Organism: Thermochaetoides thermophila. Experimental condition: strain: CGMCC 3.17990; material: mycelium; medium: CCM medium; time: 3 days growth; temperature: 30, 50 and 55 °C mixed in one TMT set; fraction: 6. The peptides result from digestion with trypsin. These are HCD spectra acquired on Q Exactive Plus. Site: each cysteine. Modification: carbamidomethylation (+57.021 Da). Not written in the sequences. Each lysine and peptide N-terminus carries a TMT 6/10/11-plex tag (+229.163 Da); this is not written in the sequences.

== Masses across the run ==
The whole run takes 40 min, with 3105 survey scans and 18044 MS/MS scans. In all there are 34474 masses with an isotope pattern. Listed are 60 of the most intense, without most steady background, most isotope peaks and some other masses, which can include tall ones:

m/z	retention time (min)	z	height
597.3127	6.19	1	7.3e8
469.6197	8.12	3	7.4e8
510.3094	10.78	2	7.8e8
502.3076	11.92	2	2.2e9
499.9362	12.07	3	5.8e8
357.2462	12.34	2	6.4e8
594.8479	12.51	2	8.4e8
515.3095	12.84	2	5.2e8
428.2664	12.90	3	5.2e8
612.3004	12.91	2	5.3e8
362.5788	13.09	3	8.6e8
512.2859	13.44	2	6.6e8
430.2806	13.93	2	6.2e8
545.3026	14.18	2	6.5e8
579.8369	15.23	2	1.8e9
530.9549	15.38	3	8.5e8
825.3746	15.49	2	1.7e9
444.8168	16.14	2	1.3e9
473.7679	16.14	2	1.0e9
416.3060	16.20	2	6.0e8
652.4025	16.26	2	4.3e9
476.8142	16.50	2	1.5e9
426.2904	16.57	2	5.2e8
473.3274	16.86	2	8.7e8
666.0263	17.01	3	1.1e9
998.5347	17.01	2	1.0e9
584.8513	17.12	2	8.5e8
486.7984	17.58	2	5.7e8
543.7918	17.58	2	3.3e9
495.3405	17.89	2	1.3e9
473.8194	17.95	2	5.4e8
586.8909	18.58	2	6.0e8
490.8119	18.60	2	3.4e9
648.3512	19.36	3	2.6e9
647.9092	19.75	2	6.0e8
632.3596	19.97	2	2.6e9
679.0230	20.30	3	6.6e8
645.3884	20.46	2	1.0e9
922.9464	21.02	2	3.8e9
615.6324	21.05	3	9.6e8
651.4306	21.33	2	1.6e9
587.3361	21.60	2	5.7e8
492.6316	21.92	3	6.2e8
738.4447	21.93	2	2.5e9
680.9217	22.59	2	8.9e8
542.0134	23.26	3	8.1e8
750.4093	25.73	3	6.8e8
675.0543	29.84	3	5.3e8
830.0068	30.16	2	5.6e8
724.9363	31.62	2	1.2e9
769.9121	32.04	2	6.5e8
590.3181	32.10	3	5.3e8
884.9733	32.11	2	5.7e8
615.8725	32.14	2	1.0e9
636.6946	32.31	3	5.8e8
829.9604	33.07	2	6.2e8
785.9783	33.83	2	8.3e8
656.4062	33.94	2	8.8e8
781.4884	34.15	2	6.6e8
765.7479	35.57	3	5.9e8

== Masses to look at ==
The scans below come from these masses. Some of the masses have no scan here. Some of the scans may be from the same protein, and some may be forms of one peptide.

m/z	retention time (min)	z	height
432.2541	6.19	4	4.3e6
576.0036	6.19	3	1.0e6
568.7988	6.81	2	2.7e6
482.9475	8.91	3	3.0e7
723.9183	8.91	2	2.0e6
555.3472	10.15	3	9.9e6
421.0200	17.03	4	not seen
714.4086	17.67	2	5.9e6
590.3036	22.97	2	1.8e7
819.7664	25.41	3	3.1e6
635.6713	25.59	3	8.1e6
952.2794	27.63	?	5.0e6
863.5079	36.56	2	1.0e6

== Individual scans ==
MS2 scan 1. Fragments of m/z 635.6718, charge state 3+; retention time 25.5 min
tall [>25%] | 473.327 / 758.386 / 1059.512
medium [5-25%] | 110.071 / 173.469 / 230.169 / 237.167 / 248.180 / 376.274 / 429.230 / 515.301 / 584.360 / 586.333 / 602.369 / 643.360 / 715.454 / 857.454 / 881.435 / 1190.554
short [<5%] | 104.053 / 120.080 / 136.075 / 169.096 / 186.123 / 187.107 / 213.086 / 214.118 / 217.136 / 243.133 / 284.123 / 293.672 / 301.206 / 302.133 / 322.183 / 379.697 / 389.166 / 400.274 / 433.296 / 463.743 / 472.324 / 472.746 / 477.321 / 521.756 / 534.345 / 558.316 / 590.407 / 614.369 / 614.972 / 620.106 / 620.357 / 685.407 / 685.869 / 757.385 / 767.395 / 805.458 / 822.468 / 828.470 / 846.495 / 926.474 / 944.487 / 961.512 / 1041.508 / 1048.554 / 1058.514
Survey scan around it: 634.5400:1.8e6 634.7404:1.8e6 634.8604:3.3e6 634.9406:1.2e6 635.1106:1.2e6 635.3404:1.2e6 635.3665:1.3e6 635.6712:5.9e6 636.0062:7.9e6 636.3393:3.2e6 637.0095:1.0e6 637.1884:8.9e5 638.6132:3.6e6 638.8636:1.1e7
Peaks accounted for: {"y(1)": 376.27, "y(2)": 473.33, "y(2)++": 237.17, "y(3)": 602.37, "y(4)": 715.45, "y(5)": 846.50, "y(6)": 961.51, "y(7)": 1048.55, "b(1)": 301.21, "b(2)": 400.27, "b(3)": 515.30, "b(4)": 586.33, "b(5)": 643.36, "b(6)": 758.39, "b(7)": 857.45, "b(8)": 944.49, "b(9)": 1059.51, "b(10)": 1190.55, "y(3)-H2O": 584.36, "y(6)-NH3++": 472.75, "b(8)-H2O": 926.47, "b(9)-H2O": 1041.51, "int(VS-H2O)": 169.10, "int(VS)": 187.11, "int(LE)": 243.13, "int(DVS-H2O)": 284.12, "int(DVS)": 302.13, "imm. M": 104.05, "tag ion": 230.17}
Assignment: AVDAGDVSDMLEPK (high, 99%)
Source protein: Uncharacterized protein (CTHT_0060120, G0SEY3, Chaetomium thermophilum)

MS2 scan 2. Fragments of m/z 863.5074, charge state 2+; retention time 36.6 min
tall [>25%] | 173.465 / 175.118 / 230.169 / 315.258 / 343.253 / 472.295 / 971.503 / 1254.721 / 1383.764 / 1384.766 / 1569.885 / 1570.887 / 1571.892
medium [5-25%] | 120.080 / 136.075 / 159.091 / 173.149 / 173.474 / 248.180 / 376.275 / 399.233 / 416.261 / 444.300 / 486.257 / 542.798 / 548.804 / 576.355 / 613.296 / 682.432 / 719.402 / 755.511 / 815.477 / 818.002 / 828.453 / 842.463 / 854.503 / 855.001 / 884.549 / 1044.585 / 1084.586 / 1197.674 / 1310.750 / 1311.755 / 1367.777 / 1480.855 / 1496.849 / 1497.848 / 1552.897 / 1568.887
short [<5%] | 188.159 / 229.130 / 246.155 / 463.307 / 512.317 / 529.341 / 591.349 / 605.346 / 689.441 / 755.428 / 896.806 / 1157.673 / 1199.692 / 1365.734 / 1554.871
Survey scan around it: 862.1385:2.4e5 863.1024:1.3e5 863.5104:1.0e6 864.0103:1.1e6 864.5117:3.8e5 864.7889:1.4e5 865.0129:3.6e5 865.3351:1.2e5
Peaks accounted for: {"y(1)": 175.12, "y(2)": 246.16, "y(4)": 416.26, "y(5)": 529.34, "y(7)": 755.51, "y(8)": 884.55, "y(9)": 1044.59, "y(10)": 1157.67, "y(11)": 1254.72, "y(12)": 1383.76, "b(1)": 343.25, "b(2)": 472.30, "b(4)": 682.43, "b(5)": 842.46, "b(6)": 971.50, "b(7)": 1084.59, "b(8)": 1197.67, "b(9)": 1310.75, "b(10)": 1367.78, "b(11)": 1480.86, "y(2)-NH3": 229.13, "y(4)-NH3": 399.23, "y(5)-NH3": 512.32, "a(1)": 315.26, "a(2)": 444.30, "precursor-H2O++": 854.50, "precursor-NH3++": 855.00, "int(PLCEL)": 613.30, "tag ion": 230.17, "b(9) isotope": 1311.76, "y(12) isotope": 1384.77}
Assignment: IEPLCELLLGIAR (high, 99%)
Source protein: Uncharacterized protein (CTHT_0008770, G0S052, Chaetomium thermophilum)

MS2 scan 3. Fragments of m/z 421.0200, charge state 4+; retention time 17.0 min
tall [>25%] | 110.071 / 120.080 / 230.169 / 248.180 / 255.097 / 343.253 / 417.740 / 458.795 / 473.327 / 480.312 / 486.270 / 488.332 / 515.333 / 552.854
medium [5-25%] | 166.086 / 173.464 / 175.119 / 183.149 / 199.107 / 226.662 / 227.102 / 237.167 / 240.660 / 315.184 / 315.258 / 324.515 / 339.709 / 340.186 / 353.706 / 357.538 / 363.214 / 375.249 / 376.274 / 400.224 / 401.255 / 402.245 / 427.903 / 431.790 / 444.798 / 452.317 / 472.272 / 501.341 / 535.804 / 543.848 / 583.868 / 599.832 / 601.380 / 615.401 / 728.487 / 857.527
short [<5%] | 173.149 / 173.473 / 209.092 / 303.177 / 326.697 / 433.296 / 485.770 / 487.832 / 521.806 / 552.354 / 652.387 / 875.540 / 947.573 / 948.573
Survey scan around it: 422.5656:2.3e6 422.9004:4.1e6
Peaks accounted for: {"y(1)": 175.12, "y(2)": 303.18, "y(3)": 402.25, "y(4)": 515.33, "y(5)": 652.39, "y(5)++": 326.70, "b(1)": 343.25, "b(4)++": 458.80, "b(6)++": 583.87, "a(1)": 315.26, "imm. H": 110.07, "tag ion": 230.17}
Assignment: LKSELHLVQR (fairly high, 90%)
Source protein: Putative cell fusion protein (CTHT_0014600, G0S1S1, Chaetomium thermophilum)

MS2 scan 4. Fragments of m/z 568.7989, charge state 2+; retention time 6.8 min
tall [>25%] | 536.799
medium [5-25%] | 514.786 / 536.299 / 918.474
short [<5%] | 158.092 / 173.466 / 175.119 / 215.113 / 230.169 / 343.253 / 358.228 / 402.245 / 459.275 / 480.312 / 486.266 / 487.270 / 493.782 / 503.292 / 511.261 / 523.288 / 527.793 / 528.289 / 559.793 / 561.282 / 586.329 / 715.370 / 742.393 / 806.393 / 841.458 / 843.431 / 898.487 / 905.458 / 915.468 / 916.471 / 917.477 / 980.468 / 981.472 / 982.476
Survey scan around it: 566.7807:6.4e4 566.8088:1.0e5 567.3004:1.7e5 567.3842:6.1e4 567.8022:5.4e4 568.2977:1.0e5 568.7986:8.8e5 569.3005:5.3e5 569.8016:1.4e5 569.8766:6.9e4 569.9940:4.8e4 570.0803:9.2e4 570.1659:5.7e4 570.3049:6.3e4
Peaks accounted for: {"y(1)": 175.12, "y(4)": 402.25, "y(5)": 503.29, "b(1)": 358.23, "b(2)": 487.27, "b(5)": 806.39, "b(6)": 905.46, "y(1)-NH3": 158.09, "y(2)-NH3": 215.11, "y(5)-NH3": 486.27, "y(6)-CH4SO": 586.33, "y(7)-CH4SO": 715.37, "b(5)-CH4SO": 742.39, "b(6)-CH4SO": 841.46, "b(7)-CH4SO": 898.49, "a(2)": 459.28, "precursor-CH4SO++": 536.80, "precursor-H2O++": 559.79, "tag ion": 230.17}
Assignment: QEM(ox)TAVGR (fairly high, 90%)
Source protein: Protein-lysine N-methyltransferase EFM4 (EFM4, G0S6J0, Chaetomium thermophilum)

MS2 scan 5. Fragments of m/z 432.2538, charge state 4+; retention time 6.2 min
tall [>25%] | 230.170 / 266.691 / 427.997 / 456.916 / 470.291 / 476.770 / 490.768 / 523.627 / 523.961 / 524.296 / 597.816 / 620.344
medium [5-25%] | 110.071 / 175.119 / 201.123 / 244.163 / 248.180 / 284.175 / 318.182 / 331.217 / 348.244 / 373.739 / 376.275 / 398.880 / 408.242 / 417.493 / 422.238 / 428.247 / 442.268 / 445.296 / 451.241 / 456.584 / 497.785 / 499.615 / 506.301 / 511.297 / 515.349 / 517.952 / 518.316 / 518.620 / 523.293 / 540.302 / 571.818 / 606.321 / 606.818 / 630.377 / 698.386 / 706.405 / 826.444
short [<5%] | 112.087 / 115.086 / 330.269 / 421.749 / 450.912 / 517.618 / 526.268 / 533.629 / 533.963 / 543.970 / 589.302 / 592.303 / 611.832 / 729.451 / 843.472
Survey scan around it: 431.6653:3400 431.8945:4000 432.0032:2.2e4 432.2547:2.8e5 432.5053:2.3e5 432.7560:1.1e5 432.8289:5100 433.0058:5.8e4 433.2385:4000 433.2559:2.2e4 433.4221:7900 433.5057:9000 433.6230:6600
Peaks accounted for: {"y(1)": 376.28, "y(2)++": 266.69, "y(4)++": 373.74, "y(5)++": 442.27, "y(6)++": 506.30, "y(7)++": 571.82, "y(8)++": 620.34, "b(1)": 331.22, "b(2)++": 244.16, "b(5)": 843.47, "b(5)++": 422.24, "b(6)++": 490.77, "b(7)++": 540.30, "b(8)++": 597.82, "b(8)+++": 398.88, "b(9)+++": 450.91, "y(2)-NH3": 515.35, "y(3)-NH3": 630.38, "y(4)-NH3": 729.45, "y(6)-NH3++": 497.79, "y(8)-NH3++": 611.83, "b(2)-NH3": 470.29, "b(3)-NH3++": 284.18, "b(5)-NH3": 826.44, "b(8)-NH3++": 589.30, "precursor-NH3++++": 428.00, "imm. H": 110.07, "imm. R-NH3": 112.09, "tag ion": 230.17, "precursor-NH3++++ isotope": 428.25}
Assignment: TRPMQHVDRK (high, 99%)
Source protein: Globin-sensor domain-containing protein (CTHT_0003760, G0RZQ1, Chaetomium thermophilum)

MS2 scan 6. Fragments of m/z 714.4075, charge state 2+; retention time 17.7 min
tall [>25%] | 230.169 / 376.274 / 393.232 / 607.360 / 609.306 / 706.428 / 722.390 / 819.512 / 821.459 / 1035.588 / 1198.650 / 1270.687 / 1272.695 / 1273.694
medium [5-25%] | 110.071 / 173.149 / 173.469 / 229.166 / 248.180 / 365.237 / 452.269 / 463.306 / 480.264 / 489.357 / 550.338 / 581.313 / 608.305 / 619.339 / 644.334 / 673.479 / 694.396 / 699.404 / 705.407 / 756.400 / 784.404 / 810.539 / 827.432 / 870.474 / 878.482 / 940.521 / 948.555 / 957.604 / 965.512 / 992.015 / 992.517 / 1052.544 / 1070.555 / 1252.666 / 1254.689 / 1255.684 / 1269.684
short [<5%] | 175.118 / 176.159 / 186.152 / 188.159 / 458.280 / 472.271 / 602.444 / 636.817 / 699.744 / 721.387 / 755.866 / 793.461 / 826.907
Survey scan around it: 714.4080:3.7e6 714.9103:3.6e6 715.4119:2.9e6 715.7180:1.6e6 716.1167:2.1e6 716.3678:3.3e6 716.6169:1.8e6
Peaks accounted for: {"y(1)": 376.27, "y(2)": 463.31, "y(3)": 550.34, "y(4)": 607.36, "y(5)": 706.43, "y(6)": 819.51, "y(7)": 948.56, "y(8)": 1035.59, "b(1)": 393.23, "b(2)": 480.26, "b(3)": 609.31, "b(4)": 722.39, "b(5)": 821.46, "b(6)": 878.48, "b(7)": 965.51, "b(8)": 1052.54, "a(1)": 365.24, "a(2)": 452.27, "a(3)": 581.31, "a(4)": 694.40, "a(5)": 793.46, "precursor-H2O++": 705.41, "tag ion": 230.17}
Assignment: YSEIVGSSK (high, 99%)
Source protein: Putative cell fusion protein (CTHT_0014600, G0S1S1, Chaetomium thermophilum)

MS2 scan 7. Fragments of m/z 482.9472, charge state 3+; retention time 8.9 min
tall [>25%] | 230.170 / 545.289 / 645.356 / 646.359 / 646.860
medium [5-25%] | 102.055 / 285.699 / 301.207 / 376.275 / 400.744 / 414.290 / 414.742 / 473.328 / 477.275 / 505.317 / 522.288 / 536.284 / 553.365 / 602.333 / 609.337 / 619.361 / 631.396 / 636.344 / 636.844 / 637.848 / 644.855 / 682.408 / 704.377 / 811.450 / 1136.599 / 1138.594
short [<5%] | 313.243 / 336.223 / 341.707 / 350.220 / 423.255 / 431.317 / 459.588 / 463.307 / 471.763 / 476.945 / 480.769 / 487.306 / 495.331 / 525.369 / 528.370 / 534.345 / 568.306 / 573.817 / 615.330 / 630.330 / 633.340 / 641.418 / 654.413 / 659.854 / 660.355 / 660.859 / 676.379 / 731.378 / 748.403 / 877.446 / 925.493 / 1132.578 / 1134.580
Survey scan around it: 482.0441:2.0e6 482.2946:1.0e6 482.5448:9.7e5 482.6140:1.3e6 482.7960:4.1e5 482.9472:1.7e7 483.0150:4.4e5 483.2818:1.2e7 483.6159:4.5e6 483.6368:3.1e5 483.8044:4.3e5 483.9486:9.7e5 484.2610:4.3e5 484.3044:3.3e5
Peaks accounted for: {"y(1)": 376.28, "y(2)": 505.32, "y(3)": 619.36, "y(4)": 748.40, "y(5)": 877.45, "y(7)++": 573.82, "b(1)": 301.21, "b(2)": 414.29, "b(3)++": 285.70, "b(4)++": 350.22, "b(5)++": 414.74, "b(6)++": 471.76, "b(7)++": 536.28, "y(2)-H2O": 487.31, "y(3)-NH3": 602.33, "y(4)-NH3": 731.38, "b(3)-NH3": 553.37, "b(4)-NH3": 682.41, "b(4)-NH3++": 341.71, "b(5)-NH3": 811.45, "b(6)-NH3": 925.49, "precursor-H2O+++": 476.95, "precursor-NH3+++": 477.28, "imm. E": 102.06, "tag ion": 230.17}
Assignment: ALREENEK (high, 99%)
Source protein: Uncharacterized protein (CTHT_0060120, G0SEY3, Chaetomium thermophilum)

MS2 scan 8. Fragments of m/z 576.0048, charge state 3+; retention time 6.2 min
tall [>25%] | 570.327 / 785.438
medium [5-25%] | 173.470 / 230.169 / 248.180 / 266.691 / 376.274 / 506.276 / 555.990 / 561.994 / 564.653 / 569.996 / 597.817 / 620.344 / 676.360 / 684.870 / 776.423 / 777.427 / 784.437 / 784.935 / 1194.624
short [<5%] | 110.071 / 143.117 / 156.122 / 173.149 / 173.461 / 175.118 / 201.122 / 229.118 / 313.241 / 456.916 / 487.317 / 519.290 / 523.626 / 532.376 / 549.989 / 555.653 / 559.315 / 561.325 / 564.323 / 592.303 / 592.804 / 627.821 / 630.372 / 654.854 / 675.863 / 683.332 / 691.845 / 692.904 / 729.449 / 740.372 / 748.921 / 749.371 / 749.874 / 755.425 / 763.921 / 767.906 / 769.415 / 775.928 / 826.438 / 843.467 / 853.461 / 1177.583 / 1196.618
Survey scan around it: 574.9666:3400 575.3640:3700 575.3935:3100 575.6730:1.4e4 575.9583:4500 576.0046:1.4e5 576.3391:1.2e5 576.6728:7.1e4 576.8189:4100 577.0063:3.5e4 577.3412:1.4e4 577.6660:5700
Same neutral mass as scan 5, in a different charge state and at about the same time. Recurring here: that scan's b(5), b(8)++, y(1), y(2)++ and y(8)++.
Peaks accounted for: {"y(1)": 376.27, "y(2)": 532.38, "y(2)++": 266.69, "y(8)++": 620.34, "b(2)": 487.32, "b(5)": 843.47, "b(8)": 1194.62, "b(8)++": 597.82, "b(9)++": 675.86, "y(3)-NH3": 630.37, "y(4)-NH3": 729.45, "b(5)-NH3": 826.44, "b(8)-NH3": 1177.58, "precursor-H2O+++": 570.00, "precursor-NH3+++": 570.33, "imm. H": 110.07, "tag ion": 230.17, "b(9)++ isotope": 676.36}
Assignment: TRPMQHVDRK (medium, 75%)
Source protein: Globin-sensor domain-containing protein (CTHT_0003760, G0RZQ1, Chaetomium thermophilum), if the peptide is right

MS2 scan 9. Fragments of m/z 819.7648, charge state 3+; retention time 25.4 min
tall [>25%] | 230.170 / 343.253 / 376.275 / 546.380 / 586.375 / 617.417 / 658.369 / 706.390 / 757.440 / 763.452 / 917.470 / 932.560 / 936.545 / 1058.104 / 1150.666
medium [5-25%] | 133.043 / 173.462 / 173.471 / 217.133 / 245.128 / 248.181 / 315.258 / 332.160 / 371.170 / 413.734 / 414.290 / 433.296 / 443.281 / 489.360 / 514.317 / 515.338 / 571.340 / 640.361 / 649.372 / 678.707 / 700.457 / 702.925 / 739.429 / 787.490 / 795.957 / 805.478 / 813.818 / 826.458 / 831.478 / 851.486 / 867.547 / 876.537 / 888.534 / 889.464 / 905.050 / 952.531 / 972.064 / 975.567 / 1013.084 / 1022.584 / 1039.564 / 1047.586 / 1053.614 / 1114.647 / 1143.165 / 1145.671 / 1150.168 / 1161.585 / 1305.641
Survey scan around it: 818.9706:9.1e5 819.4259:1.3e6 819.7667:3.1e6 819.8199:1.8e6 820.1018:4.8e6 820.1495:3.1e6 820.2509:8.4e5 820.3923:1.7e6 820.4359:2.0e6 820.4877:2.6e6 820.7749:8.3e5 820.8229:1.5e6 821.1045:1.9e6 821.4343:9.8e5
Peaks accounted for: {"y(1)": 376.28, "y(2)": 489.36, "y(3)": 546.38, "y(4)": 617.42, "y(6)": 851.49, "y(7)": 952.53, "y(8)": 1039.56, "b(3)": 443.28, "b(4)": 514.32, "b(5)": 571.34, "b(6)": 658.37, "b(7)": 757.44, "b(8)": 917.47, "b(10)": 1161.59, "b(12)": 1305.64, "y(5)-CH4SO": 700.46, "y(6)-CH4SO": 787.49, "y(7)-CH4SO": 888.53, "y(8)-CH4SO": 975.57, "y(10)-CH4SO": 1145.67, "b(6)-H2O": 640.36, "b(7)-H2O": 739.43, "int(PFS)": 332.16, "imm. C(cam)": 133.04, "tag ion": 230.17}
Assignment: AAAAGSVCPFSGLSTSM(ox)AGLK (high, 99%)
Source protein: Globin-sensor domain-containing protein (CTHT_0003760, G0RZQ1, Chaetomium thermophilum)
Likely interfering peptide: LATAPLAGEKDLLGSEGK, 3+, precursor 819.82. Ions: b(2) 414.29, y(2) 433.30, b(3) 515.34, b(4) 586.38, y(4) 649.37, y(5) 706.39, b(7) 867.55, y(7) 932.56, y(8) 1047.59, b(9) 1053.61

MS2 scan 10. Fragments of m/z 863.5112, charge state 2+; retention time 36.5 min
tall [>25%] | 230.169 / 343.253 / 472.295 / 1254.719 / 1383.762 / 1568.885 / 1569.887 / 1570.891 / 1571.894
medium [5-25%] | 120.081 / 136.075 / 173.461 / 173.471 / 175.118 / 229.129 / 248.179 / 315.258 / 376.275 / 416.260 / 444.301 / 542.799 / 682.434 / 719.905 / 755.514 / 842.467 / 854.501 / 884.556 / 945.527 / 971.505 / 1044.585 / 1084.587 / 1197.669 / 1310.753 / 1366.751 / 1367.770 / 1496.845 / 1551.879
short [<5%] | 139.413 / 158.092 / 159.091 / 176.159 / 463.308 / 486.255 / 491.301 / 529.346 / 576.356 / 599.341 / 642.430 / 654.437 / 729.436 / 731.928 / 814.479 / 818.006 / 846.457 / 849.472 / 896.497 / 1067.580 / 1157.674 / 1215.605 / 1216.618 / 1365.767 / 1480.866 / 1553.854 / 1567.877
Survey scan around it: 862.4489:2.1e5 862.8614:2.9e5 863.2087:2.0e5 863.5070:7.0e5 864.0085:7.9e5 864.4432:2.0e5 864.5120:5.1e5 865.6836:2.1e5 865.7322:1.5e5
The same precursor as scan 2 and at about the same time. Recurring here: that scan's y(4), y(5), y(7), y(8), y(9), y(10), y(11) and y(12).
Peaks accounted for: {"y(1)": 175.12, "y(4)": 416.26, "y(5)": 529.35, "y(6)": 642.43, "y(7)": 755.51, "y(8)": 884.56, "y(9)": 1044.59, "y(10)": 1157.67, "y(11)": 1254.72, "y(12)": 1383.76, "b(1)": 343.25, "b(2)": 472.30, "b(4)": 682.43, "b(5)": 842.47, "b(6)": 971.51, "b(7)": 1084.59, "b(8)": 1197.67, "b(9)": 1310.75, "b(10)": 1367.77, "b(11)": 1480.87, "b(12)": 1551.88, "y(1)-NH3": 158.09, "y(2)-NH3": 229.13, "y(12)-H2O": 1365.77, "y(12)-NH3": 1366.75, "a(1)": 315.26, "a(2)": 444.30, "a(4)": 654.44, "precursor-H2O++": 854.50, "tag ion": 230.17}
Assignment: IEPLCELLLGIAR (high, 99%)
Source protein: Uncharacterized protein (CTHT_0008770, G0S052, Chaetomium thermophilum)

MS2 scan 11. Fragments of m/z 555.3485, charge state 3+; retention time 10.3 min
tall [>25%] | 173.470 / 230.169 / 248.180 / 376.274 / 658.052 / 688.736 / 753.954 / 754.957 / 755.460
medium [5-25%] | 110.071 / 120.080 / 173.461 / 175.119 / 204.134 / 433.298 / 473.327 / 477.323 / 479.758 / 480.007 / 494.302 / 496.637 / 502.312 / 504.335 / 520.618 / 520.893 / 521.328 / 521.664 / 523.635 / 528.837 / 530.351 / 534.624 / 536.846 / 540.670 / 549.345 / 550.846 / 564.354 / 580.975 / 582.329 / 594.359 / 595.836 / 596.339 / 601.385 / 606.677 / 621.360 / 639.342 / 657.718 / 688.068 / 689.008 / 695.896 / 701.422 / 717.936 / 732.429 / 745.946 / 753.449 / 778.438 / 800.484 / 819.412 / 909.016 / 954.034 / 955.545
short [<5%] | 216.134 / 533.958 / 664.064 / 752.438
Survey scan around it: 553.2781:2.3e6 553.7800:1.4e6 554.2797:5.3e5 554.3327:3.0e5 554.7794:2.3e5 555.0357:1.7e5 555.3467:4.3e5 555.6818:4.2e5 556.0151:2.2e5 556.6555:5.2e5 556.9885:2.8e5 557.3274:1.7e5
Peaks accounted for: {"y(1)": 376.27, "y(2)": 477.32, "y(3)": 564.35, "b(5)++": 494.30, "b(6)++": 550.85, "b(7)++": 594.36, "precursor-H2O+++": 549.35, "tag ion": 230.17}
Assignment: KQTGNLSTK (low, 55%)
Source protein: V-type proton ATPase subunit C (CTHT_0059350, G0SEQ7, Chaetomium thermophilum), if the peptide is right

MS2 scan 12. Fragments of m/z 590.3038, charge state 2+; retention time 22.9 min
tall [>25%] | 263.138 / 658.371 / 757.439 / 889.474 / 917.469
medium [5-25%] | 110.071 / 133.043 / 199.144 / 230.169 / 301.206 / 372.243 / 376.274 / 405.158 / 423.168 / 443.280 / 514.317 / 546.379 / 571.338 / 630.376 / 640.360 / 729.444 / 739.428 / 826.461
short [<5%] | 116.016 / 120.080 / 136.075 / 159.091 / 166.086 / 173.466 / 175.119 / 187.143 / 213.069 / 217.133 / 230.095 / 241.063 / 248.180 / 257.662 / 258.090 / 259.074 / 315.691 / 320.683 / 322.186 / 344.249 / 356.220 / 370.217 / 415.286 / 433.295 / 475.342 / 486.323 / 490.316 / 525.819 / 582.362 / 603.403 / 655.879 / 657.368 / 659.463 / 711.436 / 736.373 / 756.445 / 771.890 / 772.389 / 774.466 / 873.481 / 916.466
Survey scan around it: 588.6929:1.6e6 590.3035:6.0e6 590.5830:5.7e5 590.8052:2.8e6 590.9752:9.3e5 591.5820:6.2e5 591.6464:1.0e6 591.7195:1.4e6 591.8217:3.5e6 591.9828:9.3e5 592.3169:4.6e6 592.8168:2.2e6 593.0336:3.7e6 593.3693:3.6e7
Against scan 9, the neutral mass is about 1277.68 Da lighter. Shared peaks include scan 9's b(3), b(4), b(5), b(6), b(7) and b(8).
Peaks accounted for: {"y(1)": 166.09, "y(2)": 263.14, "y(3)": 423.17, "b(1)": 301.21, "b(2)": 372.24, "b(3)": 443.28, "b(4)": 514.32, "b(5)": 571.34, "b(6)": 658.37, "b(7)": 757.44, "b(8)": 917.47, "y(3)-H2O": 405.16, "b(6)-H2O": 640.36, "b(7)-H2O": 739.43, "a(2)": 344.25, "a(3)": 415.29, "a(4)": 486.32, "a(6)": 630.38, "a(7)": 729.44, "a(8)": 889.47, "int(CP-CO)": 230.10, "int(CP)": 258.09, "imm. F": 120.08, "imm. C(cam)": 133.04, "tag ion": 230.17}
Assignment: AAAAGSVCPF (high, 99%)
Source protein: Globin-sensor domain-containing protein (CTHT_0003760, G0RZQ1, Chaetomium thermophilum)

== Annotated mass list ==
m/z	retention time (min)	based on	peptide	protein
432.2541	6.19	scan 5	TRPMQHVDRK	Globin-sensor domain-containing protein (G0RZQ1)
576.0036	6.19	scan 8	TRPMQHVDRK (uncertain)	Globin-sensor domain-containing protein (G0RZQ1), if the peptide is right
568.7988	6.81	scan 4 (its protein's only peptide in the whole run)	QEM(ox)TAVGR	EFM4 (rests on one peptide)
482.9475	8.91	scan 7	ALREENEK	Uncharacterized protein (G0SEY3)
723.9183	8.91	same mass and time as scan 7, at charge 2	ALREENEK	Uncharacterized protein (G0SEY3)
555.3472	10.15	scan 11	KQTGNLSTK (uncertain)	V-type proton ATPase subunit C (G0SEQ7), if the peptide is right
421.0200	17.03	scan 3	LKSELHLVQR	Putative cell fusion protein (G0S1S1)
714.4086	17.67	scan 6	YSEIVGSSK	Putative cell fusion protein (G0S1S1)
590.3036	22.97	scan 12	AAAAGSVCPF	Globin-sensor domain-containing protein (G0RZQ1)
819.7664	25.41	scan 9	AAAAGSVCPFSGLSTSM(ox)AGLK	Globin-sensor domain-containing protein (G0RZQ1)
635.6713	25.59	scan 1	AVDAGDVSDMLEPK	Uncharacterized protein (G0SEY3)
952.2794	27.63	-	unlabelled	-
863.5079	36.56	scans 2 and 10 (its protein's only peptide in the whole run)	IEPLCELLLGIAR	Uncharacterized protein (G0S052) (rests on one peptide)

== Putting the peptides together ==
- Scans 1 and 7: 2 peptides of Uncharacterized protein (CTHT_0060120, G0SEY3, Chaetomium thermophilum). These scans cover residues 171-184 and 230-237 of its 432 residues.
- Scans 3 and 6: 2 peptides of Putative cell fusion protein (CTHT_0014600, G0S1S1, Chaetomium thermophilum). These scans cover residues 881-890 and 920-928 of its 1512 residues.
- Scans 5, 9 and 12: 3 peptides of Globin-sensor domain-containing protein (CTHT_0003760, G0RZQ1, Chaetomium thermophilum). These scans cover residues 6-15 and 249-269 of its 292 residues. Scan 8 may belong here too.